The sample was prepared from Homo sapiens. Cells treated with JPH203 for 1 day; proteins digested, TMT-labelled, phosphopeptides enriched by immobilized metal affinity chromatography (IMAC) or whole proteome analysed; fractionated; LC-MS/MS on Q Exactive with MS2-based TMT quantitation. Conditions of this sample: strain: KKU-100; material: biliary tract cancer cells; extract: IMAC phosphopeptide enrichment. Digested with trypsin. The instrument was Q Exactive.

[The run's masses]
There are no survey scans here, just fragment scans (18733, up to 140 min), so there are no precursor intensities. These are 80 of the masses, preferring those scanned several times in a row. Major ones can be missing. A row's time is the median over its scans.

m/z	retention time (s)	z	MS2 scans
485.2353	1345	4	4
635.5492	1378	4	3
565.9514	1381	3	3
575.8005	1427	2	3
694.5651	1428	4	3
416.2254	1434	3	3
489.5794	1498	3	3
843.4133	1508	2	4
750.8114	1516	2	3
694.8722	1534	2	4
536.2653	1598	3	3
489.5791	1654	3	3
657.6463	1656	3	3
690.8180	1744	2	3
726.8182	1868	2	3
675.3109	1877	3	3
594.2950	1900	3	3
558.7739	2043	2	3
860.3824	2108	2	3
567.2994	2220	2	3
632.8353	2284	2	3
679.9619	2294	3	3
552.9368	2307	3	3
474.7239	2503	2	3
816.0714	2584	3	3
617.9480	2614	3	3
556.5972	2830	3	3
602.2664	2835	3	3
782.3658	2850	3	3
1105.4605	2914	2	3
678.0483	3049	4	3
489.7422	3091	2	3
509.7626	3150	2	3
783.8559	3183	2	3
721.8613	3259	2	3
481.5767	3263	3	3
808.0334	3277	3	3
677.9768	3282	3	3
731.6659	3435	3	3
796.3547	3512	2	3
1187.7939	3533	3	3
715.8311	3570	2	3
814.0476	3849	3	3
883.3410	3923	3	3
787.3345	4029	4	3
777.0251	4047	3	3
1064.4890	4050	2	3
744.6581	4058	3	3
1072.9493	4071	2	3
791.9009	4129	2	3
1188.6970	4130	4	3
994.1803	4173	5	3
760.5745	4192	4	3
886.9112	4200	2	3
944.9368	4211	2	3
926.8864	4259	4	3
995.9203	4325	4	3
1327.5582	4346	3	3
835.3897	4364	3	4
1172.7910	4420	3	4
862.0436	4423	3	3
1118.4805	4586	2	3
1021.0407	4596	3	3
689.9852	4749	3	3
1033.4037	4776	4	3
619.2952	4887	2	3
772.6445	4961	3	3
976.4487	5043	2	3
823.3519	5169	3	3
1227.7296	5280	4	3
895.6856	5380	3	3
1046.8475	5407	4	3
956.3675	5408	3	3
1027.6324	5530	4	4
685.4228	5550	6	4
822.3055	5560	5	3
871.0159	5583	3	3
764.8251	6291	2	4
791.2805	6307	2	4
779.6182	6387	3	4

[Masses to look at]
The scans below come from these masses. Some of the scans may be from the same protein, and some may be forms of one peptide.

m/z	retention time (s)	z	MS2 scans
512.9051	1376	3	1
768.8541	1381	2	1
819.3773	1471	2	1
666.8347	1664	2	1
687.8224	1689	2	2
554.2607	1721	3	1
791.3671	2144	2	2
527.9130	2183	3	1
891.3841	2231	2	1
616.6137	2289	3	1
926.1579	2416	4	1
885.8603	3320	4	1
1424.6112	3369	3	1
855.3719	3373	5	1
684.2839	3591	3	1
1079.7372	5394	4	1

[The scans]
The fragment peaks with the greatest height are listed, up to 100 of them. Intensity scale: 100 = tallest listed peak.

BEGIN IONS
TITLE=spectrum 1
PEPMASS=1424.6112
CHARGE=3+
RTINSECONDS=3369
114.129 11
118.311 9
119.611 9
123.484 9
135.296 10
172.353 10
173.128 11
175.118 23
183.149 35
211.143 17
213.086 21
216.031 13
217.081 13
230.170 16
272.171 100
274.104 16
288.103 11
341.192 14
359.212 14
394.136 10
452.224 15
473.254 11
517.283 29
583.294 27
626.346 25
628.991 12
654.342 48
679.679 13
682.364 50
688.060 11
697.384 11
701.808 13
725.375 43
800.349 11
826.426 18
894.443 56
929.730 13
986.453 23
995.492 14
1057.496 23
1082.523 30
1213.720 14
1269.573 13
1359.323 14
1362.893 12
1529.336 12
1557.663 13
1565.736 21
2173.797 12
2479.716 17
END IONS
Peak annotations:
175.118,y1+
183.149,PL-CO internal
211.143,PL internal
213.086,PD internal
217.081,SE internal
230.170,intact tag
272.171,y2+
274.104,ESG internal
341.192,y3-H3PO4+
359.212,b1+
517.283,b3+
583.294,y5-H3PO4+
626.346,a4+
654.342,b4+
682.364,y6-H3PO4+
697.384,a5+
701.808,b11++
725.375,b5+
800.349,b14-H2O++
826.426,b6+
894.443,y8-H3PO4+
986.453,b7+
995.492,y9-H3PO4+
1057.496,b8+
1082.523,y10-H3PO4+
1565.736,y15-H3PO4+
Proposed peptide: [TMT6plex]-EGTHATC[Carbamidomethyl]ASEEGGTESSESGSSLQPLSADSTPDVNQS[Phospho]PR
Match confidence: 0.90

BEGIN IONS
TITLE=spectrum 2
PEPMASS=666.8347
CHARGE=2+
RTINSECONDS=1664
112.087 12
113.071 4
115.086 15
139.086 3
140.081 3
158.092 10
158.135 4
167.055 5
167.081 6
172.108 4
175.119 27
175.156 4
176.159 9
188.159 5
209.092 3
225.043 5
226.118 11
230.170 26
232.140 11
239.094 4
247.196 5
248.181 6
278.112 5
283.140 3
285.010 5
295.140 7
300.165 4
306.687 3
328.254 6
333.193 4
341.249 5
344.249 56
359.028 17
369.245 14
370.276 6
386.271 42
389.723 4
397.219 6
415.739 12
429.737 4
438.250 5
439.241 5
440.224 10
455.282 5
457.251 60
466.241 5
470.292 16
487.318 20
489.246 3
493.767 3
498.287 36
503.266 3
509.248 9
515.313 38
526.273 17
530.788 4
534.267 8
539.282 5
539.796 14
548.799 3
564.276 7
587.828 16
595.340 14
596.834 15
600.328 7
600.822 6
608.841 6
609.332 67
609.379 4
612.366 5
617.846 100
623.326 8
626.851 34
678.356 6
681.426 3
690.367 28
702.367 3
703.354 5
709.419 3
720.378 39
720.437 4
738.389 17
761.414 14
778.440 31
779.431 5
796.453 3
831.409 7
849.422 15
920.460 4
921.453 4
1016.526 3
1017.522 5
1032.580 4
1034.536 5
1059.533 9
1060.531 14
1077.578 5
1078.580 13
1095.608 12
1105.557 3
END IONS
Peak annotations:
112.087,imm. R-NH3
158.092,y1-NH3+
175.119,y1+
226.118,PQ internal
230.170,intact tag
232.140,y2+
283.140,PQG internal
386.271,b1+
389.723,b5-H3PO4++
438.250,b6-H3PO4++
439.241,y4-H2O+
440.224,y4-NH3+
457.251,y4+
487.318,a2+
498.287,b2-NH3+
515.313,b2+
526.273,y5-H3PO4+
530.788,b8-H3PO4++
595.340,b3-NH3+
612.366,b3+
617.846,precursor-H3PO4++
623.326,y6-H3PO4+
681.426,a4+
709.419,b4+
720.378,y7-H3PO4+
778.440,b5-H3PO4+
849.422,y8-H3PO4+
Proposed peptide: [TMT6plex]-REPPS[Phospho]PQGR
Match confidence: 0.99

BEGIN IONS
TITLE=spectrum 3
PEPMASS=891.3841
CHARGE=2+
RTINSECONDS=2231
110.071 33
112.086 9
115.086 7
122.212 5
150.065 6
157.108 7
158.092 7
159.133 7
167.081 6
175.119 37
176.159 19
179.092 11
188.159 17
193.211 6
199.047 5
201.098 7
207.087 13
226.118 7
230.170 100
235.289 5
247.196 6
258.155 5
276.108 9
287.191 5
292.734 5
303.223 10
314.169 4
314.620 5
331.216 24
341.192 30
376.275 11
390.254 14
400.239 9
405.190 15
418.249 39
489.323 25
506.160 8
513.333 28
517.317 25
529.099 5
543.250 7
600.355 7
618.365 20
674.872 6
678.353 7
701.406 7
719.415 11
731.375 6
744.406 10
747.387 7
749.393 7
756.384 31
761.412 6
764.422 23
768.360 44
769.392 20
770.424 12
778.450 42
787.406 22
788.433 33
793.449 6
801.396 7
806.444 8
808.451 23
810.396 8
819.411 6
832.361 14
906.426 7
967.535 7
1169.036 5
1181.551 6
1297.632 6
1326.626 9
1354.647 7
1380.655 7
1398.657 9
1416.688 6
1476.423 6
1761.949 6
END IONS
Peak annotations:
112.086,imm. R-NH3
157.108,y1-H2O+
158.092,y1-NH3+
175.119,y1+
230.170,intact tag
258.155,y2-CH4SO+
303.223,a1+
331.216,b1+
390.254,a2+
400.239,b2-H2O+
405.190,y3-CH4SO+
418.249,b2+
489.323,a3+
517.317,b3+
600.355,b4-H2O+
618.365,b4+
701.406,b5-H2O+
719.415,b5+
778.450,a6+
788.433,b6-H2O+
806.444,b6+
Proposed peptide: [TMT6plex]-TSVTTSPQS[Phospho]DM[Oxidation]M[Oxidation]R
Match confidence: 0.70
Other contenders: [TMT6plex]-TSVTTS[Phospho]PQSDM[Oxidation]M[Oxidation]R, 0.30

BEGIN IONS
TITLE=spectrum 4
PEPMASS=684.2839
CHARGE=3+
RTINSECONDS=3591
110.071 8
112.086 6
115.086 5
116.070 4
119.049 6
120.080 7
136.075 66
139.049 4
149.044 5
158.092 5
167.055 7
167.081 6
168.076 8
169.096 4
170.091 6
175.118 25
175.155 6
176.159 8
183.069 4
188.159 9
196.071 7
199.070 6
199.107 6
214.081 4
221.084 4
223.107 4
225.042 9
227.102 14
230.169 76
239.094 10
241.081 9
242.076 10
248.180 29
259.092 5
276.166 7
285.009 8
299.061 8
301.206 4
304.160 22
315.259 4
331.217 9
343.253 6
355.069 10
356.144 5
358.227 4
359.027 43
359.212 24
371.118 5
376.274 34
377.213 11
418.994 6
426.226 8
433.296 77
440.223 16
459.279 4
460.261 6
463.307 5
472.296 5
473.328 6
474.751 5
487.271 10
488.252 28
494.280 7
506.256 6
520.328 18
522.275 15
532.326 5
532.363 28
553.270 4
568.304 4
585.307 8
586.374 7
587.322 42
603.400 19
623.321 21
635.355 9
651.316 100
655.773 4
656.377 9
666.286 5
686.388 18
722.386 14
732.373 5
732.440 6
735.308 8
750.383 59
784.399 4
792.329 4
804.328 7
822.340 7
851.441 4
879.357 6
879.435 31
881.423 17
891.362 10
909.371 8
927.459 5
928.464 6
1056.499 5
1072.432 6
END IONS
Peak annotations:
112.086,imm. R-NH3
136.075,imm. Y
158.092,y1-NH3+
175.118,y1+
230.169,intact tag
276.166,y2+
331.217,a1+
359.212,b1+
377.213,y3+
494.280,a2+
506.256,y4+
522.275,b2+
623.321,a3+
651.316,b3+
666.286,y5+
722.386,a4+
732.373,b4-H2O+
735.308,y6-H3PO4+
750.383,b4+
822.340,y7-H3PO4+
881.423,b5+
909.371,y8-H3PO4+
1072.432,y9-H3PO4+
Proposed peptide: [TMT6plex]-EYEVMYSSS[Phospho]C[Carbamidomethyl]ETTR
Match confidence: 0.70
Other contenders: [TMT6plex]-EYEVMYSS[Phospho]SC[Carbamidomethyl]ETTR, 0.20; [TMT6plex]-EYEVMYS[Phospho]SSC[Carbamidomethyl]ETTR, 0.05

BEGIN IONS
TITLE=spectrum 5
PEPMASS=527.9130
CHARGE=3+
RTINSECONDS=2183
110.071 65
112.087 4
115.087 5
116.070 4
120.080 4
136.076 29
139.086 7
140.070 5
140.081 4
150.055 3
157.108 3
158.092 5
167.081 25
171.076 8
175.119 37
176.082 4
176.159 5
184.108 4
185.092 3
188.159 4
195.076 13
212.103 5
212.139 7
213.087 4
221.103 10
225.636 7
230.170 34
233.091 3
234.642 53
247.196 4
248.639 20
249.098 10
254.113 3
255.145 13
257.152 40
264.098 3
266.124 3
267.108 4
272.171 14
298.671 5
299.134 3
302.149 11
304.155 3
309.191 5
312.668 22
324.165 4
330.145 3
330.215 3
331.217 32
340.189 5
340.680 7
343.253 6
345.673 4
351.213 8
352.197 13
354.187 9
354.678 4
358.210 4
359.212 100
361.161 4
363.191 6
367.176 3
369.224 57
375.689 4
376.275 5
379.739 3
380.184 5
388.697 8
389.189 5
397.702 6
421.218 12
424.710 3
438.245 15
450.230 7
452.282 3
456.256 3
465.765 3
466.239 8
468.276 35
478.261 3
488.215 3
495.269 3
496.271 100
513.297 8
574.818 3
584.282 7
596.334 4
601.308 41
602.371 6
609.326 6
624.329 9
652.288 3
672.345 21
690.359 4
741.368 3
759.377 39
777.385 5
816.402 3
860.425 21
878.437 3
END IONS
Peak annotations:
110.071,imm. H
112.087,imm. R-NH3
136.076,imm. Y
157.108,y1-H2O+
158.092,y1-NH3+
175.119,y1+
230.170,intact tag
248.639,b2++
255.145,y2-NH3+
266.124,HQ internal
272.171,y2+
304.155,b3-NH3++
312.668,b3++
331.217,a1+
351.213,y3-H2O+
352.197,y3-NH3+
354.187,b4-H2O++
354.678,b4-NH3++
359.212,b1+
363.191,b4++
369.224,y3+
397.702,b5-H2O++
438.245,y4-H3PO4+
468.276,a2+
478.261,b2-H2O+
496.271,b2+
596.334,a3+
601.308,y5-H3PO4+
624.329,b3+
672.345,y6-H3PO4+
759.377,y7-H3PO4+
860.425,y8-H3PO4+
Proposed peptide: [TMT6plex]-EHQTSAYS[Phospho]PPR
Match confidence: 0.95

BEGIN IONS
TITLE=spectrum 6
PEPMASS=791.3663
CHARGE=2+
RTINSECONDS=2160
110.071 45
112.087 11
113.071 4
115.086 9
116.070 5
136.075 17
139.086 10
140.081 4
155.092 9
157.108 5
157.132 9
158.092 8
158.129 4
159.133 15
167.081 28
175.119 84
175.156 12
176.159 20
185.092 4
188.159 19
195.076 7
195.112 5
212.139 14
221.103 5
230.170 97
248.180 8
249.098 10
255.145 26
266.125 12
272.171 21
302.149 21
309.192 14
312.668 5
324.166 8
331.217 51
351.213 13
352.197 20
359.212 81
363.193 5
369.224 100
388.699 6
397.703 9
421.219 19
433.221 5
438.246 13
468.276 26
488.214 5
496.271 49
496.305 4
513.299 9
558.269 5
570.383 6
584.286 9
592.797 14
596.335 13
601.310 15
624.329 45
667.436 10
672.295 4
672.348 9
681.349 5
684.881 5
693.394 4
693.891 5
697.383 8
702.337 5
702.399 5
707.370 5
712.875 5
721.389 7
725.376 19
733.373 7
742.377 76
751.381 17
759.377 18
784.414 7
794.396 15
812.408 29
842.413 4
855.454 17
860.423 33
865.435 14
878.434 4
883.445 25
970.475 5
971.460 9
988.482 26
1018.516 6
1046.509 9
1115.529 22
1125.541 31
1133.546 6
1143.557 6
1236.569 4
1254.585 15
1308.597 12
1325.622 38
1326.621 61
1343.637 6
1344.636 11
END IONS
Same neutral mass as scan 5, at another charge and at about the same time. The peaks in common include scan 5's b1+, b2+, b3+, y1+, y2+ and y3+.
Peak annotations:
110.071,imm. H
112.087,imm. R-NH3
136.075,imm. Y
157.108,y1-H2O+
158.092,y1-NH3+
175.119,y1+
195.112,PP internal
230.170,intact tag
255.145,y2-NH3+
266.125,HQ internal
272.171,y2+
331.217,a1+
351.213,y3-H2O+
352.197,y3-NH3+
359.212,b1+
369.224,y3+
397.703,b5-H2O++
433.221,b6-H2O++
438.246,y4-H3PO4+
468.276,a2+
496.271,b2+
558.269,b8-H3PO4++
596.335,a3+
601.310,y5-H3PO4+
624.329,b3+
672.348,y6-H3PO4+
697.383,a4+
707.370,b4-H2O+
725.376,b4+
742.377,precursor-H3PO4++
759.377,y7-H3PO4+
784.414,a5+
794.396,b5-H2O+
812.408,b5+
855.454,a6+
860.423,y8-H3PO4+
865.435,b6-H2O+
883.445,b6+
988.482,y9-H3PO4+
1018.516,a7+
1046.509,b7+
1115.529,b8-H3PO4+
1125.541,y10-H3PO4+
Proposed peptide: [TMT6plex]-EHQTSAYS[Phospho]PPR
Match confidence: 0.99

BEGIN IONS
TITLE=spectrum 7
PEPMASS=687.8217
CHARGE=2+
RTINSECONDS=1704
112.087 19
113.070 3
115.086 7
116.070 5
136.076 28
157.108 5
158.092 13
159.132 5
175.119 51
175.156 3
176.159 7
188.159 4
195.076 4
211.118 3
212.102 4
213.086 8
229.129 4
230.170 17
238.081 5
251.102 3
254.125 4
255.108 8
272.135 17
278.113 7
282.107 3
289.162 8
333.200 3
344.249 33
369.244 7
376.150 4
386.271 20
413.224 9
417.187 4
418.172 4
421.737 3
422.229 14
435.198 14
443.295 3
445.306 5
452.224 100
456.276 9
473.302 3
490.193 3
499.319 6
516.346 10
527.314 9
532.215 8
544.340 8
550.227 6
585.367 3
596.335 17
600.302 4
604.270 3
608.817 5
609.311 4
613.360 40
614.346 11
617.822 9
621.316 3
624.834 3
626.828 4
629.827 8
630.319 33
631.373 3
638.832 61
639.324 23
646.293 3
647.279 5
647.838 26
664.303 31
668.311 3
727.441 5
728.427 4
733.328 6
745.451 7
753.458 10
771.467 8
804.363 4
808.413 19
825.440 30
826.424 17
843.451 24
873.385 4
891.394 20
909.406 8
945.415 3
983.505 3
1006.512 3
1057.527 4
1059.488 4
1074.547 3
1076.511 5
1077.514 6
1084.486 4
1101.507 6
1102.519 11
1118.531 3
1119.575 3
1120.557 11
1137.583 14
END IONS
Peak annotations:
112.087,imm. R-NH3
136.076,imm. Y
157.108,y1-H2O+
158.092,y1-NH3+
175.119,y1+
213.086,PD internal
230.170,intact tag
272.135,y2-NH3+
278.113,YN internal
289.162,y2+
376.150,PDY internal
386.271,b1+
413.224,b6-H3PO4++
435.198,y3-NH3+
445.306,a2+
452.224,y3+
456.276,b2-NH3+
473.302,b2+
490.193,PDYN internal
516.346,a3+
527.314,b3-NH3+
544.340,b3+
550.227,y4-NH3+
613.360,b4-H3PO4+
638.832,precursor-H3PO4++
646.293,y5-H2O+
647.279,y5-NH3+
664.303,y5+
733.328,y6-H3PO4+
804.363,y7-H3PO4+
825.440,b6-H3PO4+
891.394,y8-H3PO4+
Proposed peptide: [TMT6plex]-RSAS[Phospho]PDYNR
Match confidence: 0.99

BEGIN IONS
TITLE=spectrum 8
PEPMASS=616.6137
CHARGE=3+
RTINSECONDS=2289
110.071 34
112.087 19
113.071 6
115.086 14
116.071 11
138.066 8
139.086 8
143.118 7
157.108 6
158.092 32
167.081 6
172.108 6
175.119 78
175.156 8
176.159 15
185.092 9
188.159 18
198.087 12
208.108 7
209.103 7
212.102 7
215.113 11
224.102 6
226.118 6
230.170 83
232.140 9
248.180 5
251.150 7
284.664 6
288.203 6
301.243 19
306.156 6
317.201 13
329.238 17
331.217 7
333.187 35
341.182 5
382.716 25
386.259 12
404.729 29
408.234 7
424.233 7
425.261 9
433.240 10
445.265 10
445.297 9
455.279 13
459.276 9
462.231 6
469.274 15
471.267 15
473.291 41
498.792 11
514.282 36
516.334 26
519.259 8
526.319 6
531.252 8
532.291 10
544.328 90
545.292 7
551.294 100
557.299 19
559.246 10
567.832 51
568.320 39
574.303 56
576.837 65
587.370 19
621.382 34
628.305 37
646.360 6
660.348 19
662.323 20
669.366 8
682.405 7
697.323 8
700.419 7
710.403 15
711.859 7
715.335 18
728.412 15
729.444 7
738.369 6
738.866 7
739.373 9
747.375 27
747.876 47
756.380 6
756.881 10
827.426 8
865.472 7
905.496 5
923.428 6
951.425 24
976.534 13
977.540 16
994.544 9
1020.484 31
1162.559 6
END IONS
Peak annotations:
112.087,imm. R-NH3
157.108,y1-H2O+
158.092,y1-NH3+
175.119,y1+
215.113,y2-NH3+
230.170,intact tag
232.140,y2+
301.243,a1+
329.238,b1+
333.187,y3+
386.259,b2+
445.297,a3+
455.279,b3-H2O+
462.231,y4+
469.274,b8-H3PO4++
473.291,b3+
516.334,a4+
526.319,b4-H2O+
531.252,y5-H3PO4+
544.328,b4+
628.305,y6-H3PO4+
715.335,y7-H3PO4+
Proposed peptide: [TMT6plex]-VGSAAPS[Phospho]RSPS[Phospho]ETGR
Match confidence: 0.90

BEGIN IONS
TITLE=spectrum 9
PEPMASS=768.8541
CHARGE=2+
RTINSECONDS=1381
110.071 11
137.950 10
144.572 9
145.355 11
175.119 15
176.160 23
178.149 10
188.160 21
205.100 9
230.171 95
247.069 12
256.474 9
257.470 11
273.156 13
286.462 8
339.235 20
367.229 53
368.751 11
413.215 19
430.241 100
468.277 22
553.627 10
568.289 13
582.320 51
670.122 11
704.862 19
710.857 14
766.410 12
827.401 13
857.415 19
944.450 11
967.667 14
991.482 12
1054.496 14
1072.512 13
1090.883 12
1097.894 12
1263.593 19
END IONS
Peak annotations:
110.071,imm. H
175.119,y1+
230.171,intact tag
339.235,a1+
367.229,b1+
413.215,y4-NH3+
430.241,y4+
468.277,b2+
582.320,b3+
766.410,b5+
857.415,y9-H3PO4+
1072.512,y11-H3PO4+
Proposed peptide: [TMT6plex]-HTNPSSSS[Phospho]PGTR
Match confidence: 0.75
Other contenders: [TMT6plex]-HTNPSS[Phospho]SSPGTR, 0.10; [TMT6plex]-HTNPSSS[Phospho]SPGTR, 0.10; [TMT6plex]-HTNPS[Phospho]SSSPGTR, 0.05

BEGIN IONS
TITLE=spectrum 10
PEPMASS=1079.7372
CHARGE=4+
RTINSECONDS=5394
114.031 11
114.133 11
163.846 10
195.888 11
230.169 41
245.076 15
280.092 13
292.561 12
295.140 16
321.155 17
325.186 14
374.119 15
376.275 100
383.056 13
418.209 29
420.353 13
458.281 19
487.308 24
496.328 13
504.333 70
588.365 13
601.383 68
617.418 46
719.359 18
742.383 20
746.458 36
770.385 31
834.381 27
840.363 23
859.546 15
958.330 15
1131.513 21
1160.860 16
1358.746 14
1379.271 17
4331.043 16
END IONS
Peak annotations:
230.169,intact tag
245.076,DE internal
325.186,PQV internal
374.119,DEE internal
376.275,y1+
458.281,b2+
487.308,y2-NH3+
504.333,y2+
617.418,y3+
719.359,b4+
746.458,y4+
770.385,b5-CH4SO+
834.381,b5+
859.546,y5+
1131.513,b8-H3PO4+
Proposed peptide: [TMT6plex]-VENM[Oxidation]DIS[Phospho]DEEEGGAPPPGS[Phospho]PQVLEEDEAELELQK[TMT6plex] isolated at M+1
Match confidence: 0.85
Other contenders: other, 0.15

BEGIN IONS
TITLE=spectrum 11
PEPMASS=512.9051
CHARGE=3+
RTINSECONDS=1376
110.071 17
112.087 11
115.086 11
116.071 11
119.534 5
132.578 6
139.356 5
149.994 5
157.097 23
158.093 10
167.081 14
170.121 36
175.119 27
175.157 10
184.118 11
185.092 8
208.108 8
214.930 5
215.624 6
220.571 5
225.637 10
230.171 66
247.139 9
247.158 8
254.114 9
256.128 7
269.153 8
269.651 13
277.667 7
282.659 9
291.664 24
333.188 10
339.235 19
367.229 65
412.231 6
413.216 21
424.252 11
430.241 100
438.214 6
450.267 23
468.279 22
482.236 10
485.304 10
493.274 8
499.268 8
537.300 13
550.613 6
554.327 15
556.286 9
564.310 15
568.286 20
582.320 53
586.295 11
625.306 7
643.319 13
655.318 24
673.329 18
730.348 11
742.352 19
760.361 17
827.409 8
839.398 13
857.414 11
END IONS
Peak annotations:
110.071,imm. H
112.087,imm. R-NH3
157.097,PS-CO internal
158.093,y1-NH3+
167.081,PS-H2O internal
175.119,y1+
184.118,b1++
185.092,PS internal
215.624,y4++
225.637,b2-H2O++
230.171,intact tag
256.128,PGT internal
282.659,b3-H2O++
291.664,b3++
333.188,y3+
339.235,a1+
367.229,b1+
412.231,y4-H2O+
413.216,y4-NH3+
430.241,y4+
450.267,b2-H2O+
468.279,b2+
499.268,y5-H3PO4+
554.327,a3+
564.310,b3-H2O+
582.320,b3+
586.295,y6-H3PO4+
673.329,y7-H3PO4+
760.361,y8-H3PO4+
857.414,y9-H3PO4+
Proposed peptide: [TMT6plex]-HTNPSSSS[Phospho]PGTR
Match confidence: 0.95

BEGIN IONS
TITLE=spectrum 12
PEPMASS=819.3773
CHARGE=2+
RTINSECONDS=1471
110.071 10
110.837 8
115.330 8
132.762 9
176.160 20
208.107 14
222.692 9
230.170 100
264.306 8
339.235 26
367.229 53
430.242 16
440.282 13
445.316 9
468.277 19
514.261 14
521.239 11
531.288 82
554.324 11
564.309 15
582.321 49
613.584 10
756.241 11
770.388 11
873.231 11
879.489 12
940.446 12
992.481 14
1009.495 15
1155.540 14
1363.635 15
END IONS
Relative to scan 11, this peptide measures about 101.05 Da heavier. The peaks in common include that scan's b1+, b2+ and b3+. Shifted by that mass: that scan's y4+ to 531.288 (y5+ here).
Peak annotations:
110.071,imm. H
230.170,intact tag
339.235,a1+
367.229,b1+
440.282,a2+
468.277,b2+
514.261,y5-NH3+
531.288,y5+
554.324,a3+
564.309,b3-H2O+
582.321,b3+
770.388,precursor-H3PO4++
1009.495,b8-H3PO4+
Proposed peptide: [TMT6plex]-HTNPSSSS[Phospho]PGTRT
Match confidence: 0.75
Other contenders: [TMT6plex]-HTNPS[Phospho]SSSPGTRT, 0.05; [TMT6plex]-HTNPSS[Phospho]SSPGTRT, 0.05; other, 0.15

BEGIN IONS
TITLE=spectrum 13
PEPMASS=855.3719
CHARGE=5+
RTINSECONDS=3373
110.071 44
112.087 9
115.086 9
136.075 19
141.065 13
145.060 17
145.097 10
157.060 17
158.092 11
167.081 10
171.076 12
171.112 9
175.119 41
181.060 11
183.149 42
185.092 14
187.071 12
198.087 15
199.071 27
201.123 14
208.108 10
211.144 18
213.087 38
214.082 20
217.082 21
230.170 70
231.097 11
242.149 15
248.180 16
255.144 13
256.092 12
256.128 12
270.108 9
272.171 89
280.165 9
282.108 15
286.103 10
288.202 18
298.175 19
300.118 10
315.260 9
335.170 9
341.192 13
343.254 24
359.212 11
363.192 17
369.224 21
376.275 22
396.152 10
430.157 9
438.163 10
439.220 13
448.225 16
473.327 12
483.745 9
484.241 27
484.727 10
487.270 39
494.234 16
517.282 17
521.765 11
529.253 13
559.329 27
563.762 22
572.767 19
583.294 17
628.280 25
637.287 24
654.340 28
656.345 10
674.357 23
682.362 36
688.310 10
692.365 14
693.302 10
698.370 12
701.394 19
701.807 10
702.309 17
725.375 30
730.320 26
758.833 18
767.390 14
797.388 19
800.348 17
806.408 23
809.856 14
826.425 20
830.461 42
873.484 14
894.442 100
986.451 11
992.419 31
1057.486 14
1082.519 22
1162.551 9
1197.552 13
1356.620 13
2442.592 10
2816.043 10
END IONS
Peak annotations:
110.071,imm. H
112.087,imm. R-NH3
145.060,SG internal
158.092,y1-NH3+
175.119,y1+
183.149,PL-CO internal
185.092,PD-CO internal
187.071,EG internal
199.071,SE-H2O internal
201.123,SL internal
211.144,PL internal
213.087,PD internal
217.082,SE internal
230.170,intact tag
231.097,TE internal
242.149,LQ internal
255.144,y2-NH3+
272.171,y2+
280.165,PLS-H2O internal
298.175,PLS internal
341.192,y3-H3PO4+
359.212,b1+
363.192,b5++
484.241,PLSAD internal
484.727,b7-H2O++
517.282,b3+
529.253,b8++
563.762,b9-H2O++
572.767,b9++
583.294,y5-H3PO4+
628.280,b10-H2O++
637.287,b10++
654.340,b4+
682.362,y6-H3PO4+
701.807,b11++
702.309,b11++ isotope
725.375,b5+
730.320,b12++
758.833,b13++
797.388,y7-H3PO4+
800.348,b14-H2O++
826.425,b6+
894.442,y8-H3PO4+
986.451,b7+
992.419,y8+
1057.486,b8+
1082.519,y10-H3PO4+
1197.552,y11-H3PO4+
Proposed peptide: [TMT6plex]-EGTHATC[Carbamidomethyl]ASEEGGTESSESGSSLQPLSADSTPDVNQS[Phospho]PR isolated at M+1
Match confidence: 0.99

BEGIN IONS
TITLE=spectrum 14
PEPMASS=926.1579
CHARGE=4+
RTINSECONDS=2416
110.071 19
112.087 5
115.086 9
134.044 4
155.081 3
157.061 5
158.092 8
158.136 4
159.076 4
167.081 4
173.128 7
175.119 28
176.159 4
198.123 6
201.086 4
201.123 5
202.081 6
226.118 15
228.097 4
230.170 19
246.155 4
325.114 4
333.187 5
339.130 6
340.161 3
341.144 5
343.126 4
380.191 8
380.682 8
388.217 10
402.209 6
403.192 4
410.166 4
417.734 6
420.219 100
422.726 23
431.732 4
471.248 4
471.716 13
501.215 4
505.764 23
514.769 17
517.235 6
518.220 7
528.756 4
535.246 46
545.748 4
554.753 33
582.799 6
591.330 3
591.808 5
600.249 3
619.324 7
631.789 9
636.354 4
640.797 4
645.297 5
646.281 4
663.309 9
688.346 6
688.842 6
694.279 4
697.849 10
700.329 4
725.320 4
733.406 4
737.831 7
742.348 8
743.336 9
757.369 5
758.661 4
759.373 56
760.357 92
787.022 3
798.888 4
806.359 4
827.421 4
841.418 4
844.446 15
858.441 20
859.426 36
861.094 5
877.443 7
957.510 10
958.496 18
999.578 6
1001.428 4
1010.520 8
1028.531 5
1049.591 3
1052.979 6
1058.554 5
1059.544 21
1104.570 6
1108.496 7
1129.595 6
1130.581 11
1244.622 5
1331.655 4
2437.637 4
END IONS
Peak annotations:
110.071,imm. H
112.087,imm. R-NH3
155.081,PG internal
158.092,y1-NH3+
159.076,SA internal
173.128,TV-CO internal
175.119,y1+
198.123,PQ-CO internal
201.123,TV internal
202.081,SN internal
226.118,PQ internal
230.170,intact tag
246.155,y2+
333.187,y3+
341.144,PQN[Deamidated] internal
380.682,y7++
388.217,b5++
402.209,y4-H2O+
403.192,y4-NH3+
420.219,y4+
422.726,b6-H3PO4++
471.248,b7-H3PO4++
471.716,b6++
514.769,b8-H3PO4++
517.235,y5-H2O+
518.220,y5-NH3+
535.246,y5+
554.753,b8-H2O++
591.330,a4+
591.808,b10-H3PO4++
619.324,b4+
631.789,b10-H2O++
640.797,b10++
645.297,y6-H2O+
646.281,y6-NH3+
663.309,y6+
737.831,b12-NH3++
742.348,y7-H2O+
743.336,y7-NH3+
760.357,y7+
806.359,b13-NH3++
841.418,y8-H2O+
844.446,b6-H3PO4+
859.426,y8+
958.496,y9+
1028.531,b8-H3PO4+
1059.544,y10+
1108.496,b8-H2O+
1130.581,y11+
1244.622,y12+
Proposed peptide: [TMT6plex]-SSSQRS[Phospho]PSPGPNHTSNSSNAS[Phospho]NATVVPQN[Deamidated]SSAR isolated at M+1
Match confidence: 0.90

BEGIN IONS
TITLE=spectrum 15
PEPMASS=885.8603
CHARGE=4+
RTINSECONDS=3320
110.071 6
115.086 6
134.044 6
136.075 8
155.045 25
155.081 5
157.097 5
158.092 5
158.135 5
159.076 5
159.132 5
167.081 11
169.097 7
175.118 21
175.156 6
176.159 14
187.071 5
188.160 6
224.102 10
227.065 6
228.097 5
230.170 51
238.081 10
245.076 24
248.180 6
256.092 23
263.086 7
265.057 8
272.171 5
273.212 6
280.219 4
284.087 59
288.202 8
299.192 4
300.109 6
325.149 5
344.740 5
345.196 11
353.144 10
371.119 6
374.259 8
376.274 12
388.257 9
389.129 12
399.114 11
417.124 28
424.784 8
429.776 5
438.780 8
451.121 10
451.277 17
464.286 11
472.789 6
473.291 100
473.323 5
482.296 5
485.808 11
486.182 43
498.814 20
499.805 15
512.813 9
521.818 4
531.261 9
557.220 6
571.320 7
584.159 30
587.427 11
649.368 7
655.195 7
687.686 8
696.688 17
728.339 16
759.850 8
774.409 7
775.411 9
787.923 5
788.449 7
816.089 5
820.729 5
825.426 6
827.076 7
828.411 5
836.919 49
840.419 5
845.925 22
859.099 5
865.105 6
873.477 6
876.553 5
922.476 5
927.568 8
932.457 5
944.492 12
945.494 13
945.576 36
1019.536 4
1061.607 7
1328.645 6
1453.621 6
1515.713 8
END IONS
Peak annotations: none
Proposed peptide: none found

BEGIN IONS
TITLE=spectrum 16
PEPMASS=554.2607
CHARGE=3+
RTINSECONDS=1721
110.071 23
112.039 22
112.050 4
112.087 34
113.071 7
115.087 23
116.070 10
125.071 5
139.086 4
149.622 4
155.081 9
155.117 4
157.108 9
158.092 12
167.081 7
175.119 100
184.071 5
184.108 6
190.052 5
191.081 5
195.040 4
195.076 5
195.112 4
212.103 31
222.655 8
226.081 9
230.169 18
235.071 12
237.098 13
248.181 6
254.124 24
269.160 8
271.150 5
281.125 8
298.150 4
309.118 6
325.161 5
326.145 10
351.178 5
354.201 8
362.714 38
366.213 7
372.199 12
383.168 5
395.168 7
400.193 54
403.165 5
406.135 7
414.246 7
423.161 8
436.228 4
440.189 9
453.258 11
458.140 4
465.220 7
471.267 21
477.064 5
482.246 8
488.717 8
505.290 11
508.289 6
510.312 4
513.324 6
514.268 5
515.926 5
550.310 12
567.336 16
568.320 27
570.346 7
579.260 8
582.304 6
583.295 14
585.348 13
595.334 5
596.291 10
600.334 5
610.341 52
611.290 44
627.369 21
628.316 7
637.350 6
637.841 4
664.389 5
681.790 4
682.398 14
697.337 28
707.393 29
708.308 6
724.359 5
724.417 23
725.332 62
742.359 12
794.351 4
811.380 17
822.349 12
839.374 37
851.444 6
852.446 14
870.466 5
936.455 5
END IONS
Peak annotations:
112.087,imm. R-NH3
157.108,y1-H2O+
158.092,y1-NH3+
175.119,y1+
212.103,PGG internal
222.655,y3++
226.081,b2-H2O+
326.145,PNN internal
362.714,y7-H3PO4++
372.199,a3+
383.168,b3-NH3+
400.193,b3+
440.189,PNNN internal
482.246,NRPN internal
488.717,b9-NH3++
513.324,y4-H3PO4+
570.346,y5-H3PO4+
582.304,y11-H3PO4++
583.295,a5+
611.290,b5+
627.369,y6-H3PO4+
697.337,a6+
708.308,b6-NH3+
724.417,y7-H3PO4+
725.332,b6+
811.380,a7+
822.349,b7-NH3+
839.374,b7+
Proposed peptide: [Acetyl]-SNRPNNNPGGS[Phospho]LRR
Match confidence: 0.99

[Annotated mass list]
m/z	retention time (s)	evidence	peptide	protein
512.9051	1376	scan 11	[TMT6plex]-HTNPSSSS[Phospho]PGTR	TGFBRAP1
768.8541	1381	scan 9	[TMT6plex]-HTNPSSSS[Phospho]PGTR (site uncertain)	TGFBRAP1
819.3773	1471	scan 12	[TMT6plex]-HTNPSSSS[Phospho]PGTRT (site uncertain)	TGFBRAP1
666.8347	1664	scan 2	[TMT6plex]-REPPS[Phospho]PQGR	MADD
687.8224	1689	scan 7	[TMT6plex]-RSAS[Phospho]PDYNR	TRIP12
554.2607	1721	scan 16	[Acetyl]-SNRPNNNPGGS[Phospho]LRR	TRIP12
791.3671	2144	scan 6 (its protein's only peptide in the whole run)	[TMT6plex]-EHQTSAYS[Phospho]PPR	ZFYVE19 (rests on one peptide)
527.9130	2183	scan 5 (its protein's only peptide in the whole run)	[TMT6plex]-EHQTSAYS[Phospho]PPR	ZFYVE19 (rests on one peptide)
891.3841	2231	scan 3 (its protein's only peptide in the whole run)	[TMT6plex]-TSVTTSPQS[Phospho]DM[Oxidation]M[Oxidation]R (site uncertain)	MCM3AP (rests on one peptide)
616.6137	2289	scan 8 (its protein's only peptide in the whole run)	[TMT6plex]-VGSAAPS[Phospho]RSPS[Phospho]ETGR	FAM8A1 (rests on one peptide)
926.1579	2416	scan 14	[TMT6plex]-SSSQRS[Phospho]PSPGPNHTSNSSNAS[Phospho]NATVVPQN[Deamidated]SSAR isolated at M+1	WAC
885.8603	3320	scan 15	no label	-
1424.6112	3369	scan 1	[TMT6plex]-EGTHATC[Carbamidomethyl]ASEEGGTESSESGSSLQPLSADSTPDVNQS[Phospho]PR	MADD
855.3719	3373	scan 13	[TMT6plex]-EGTHATC[Carbamidomethyl]ASEEGGTESSESGSSLQPLSADSTPDVNQS[Phospho]PR isolated at M+1	MADD
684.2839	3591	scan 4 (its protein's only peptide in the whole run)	[TMT6plex]-EYEVMYSSS[Phospho]C[Carbamidomethyl]ETTR (site uncertain)	LARP4 (rests on one peptide)
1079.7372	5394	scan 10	[TMT6plex]-VENM[Oxidation]DIS[Phospho]DEEEGGAPPPGS[Phospho]PQVLEEDEAELELQK[TMT6plex] isolated at M+1	SART1

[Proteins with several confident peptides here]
- Scans 1, 2 and 13: 2 peptides of MAP kinase-activating death domain protein (MADD, Q8WXG6). These scans cover residues 120-158 and 926-934 of its 1647 residues.
- Scans 7 and 16: 2 peptides of E3 ubiquitin-protein ligase TRIP12 (TRIP12, Q14669). These scans cover residues 2-15 and 74-82 of its 1992 residues.
- Scans 9, 11 and 12: 2 peptides of Transforming growth factor-beta receptor-associated protein 1 (TGFBRAP1, Q8WUH2). These scans cover residues 848-860 of its 860 residues.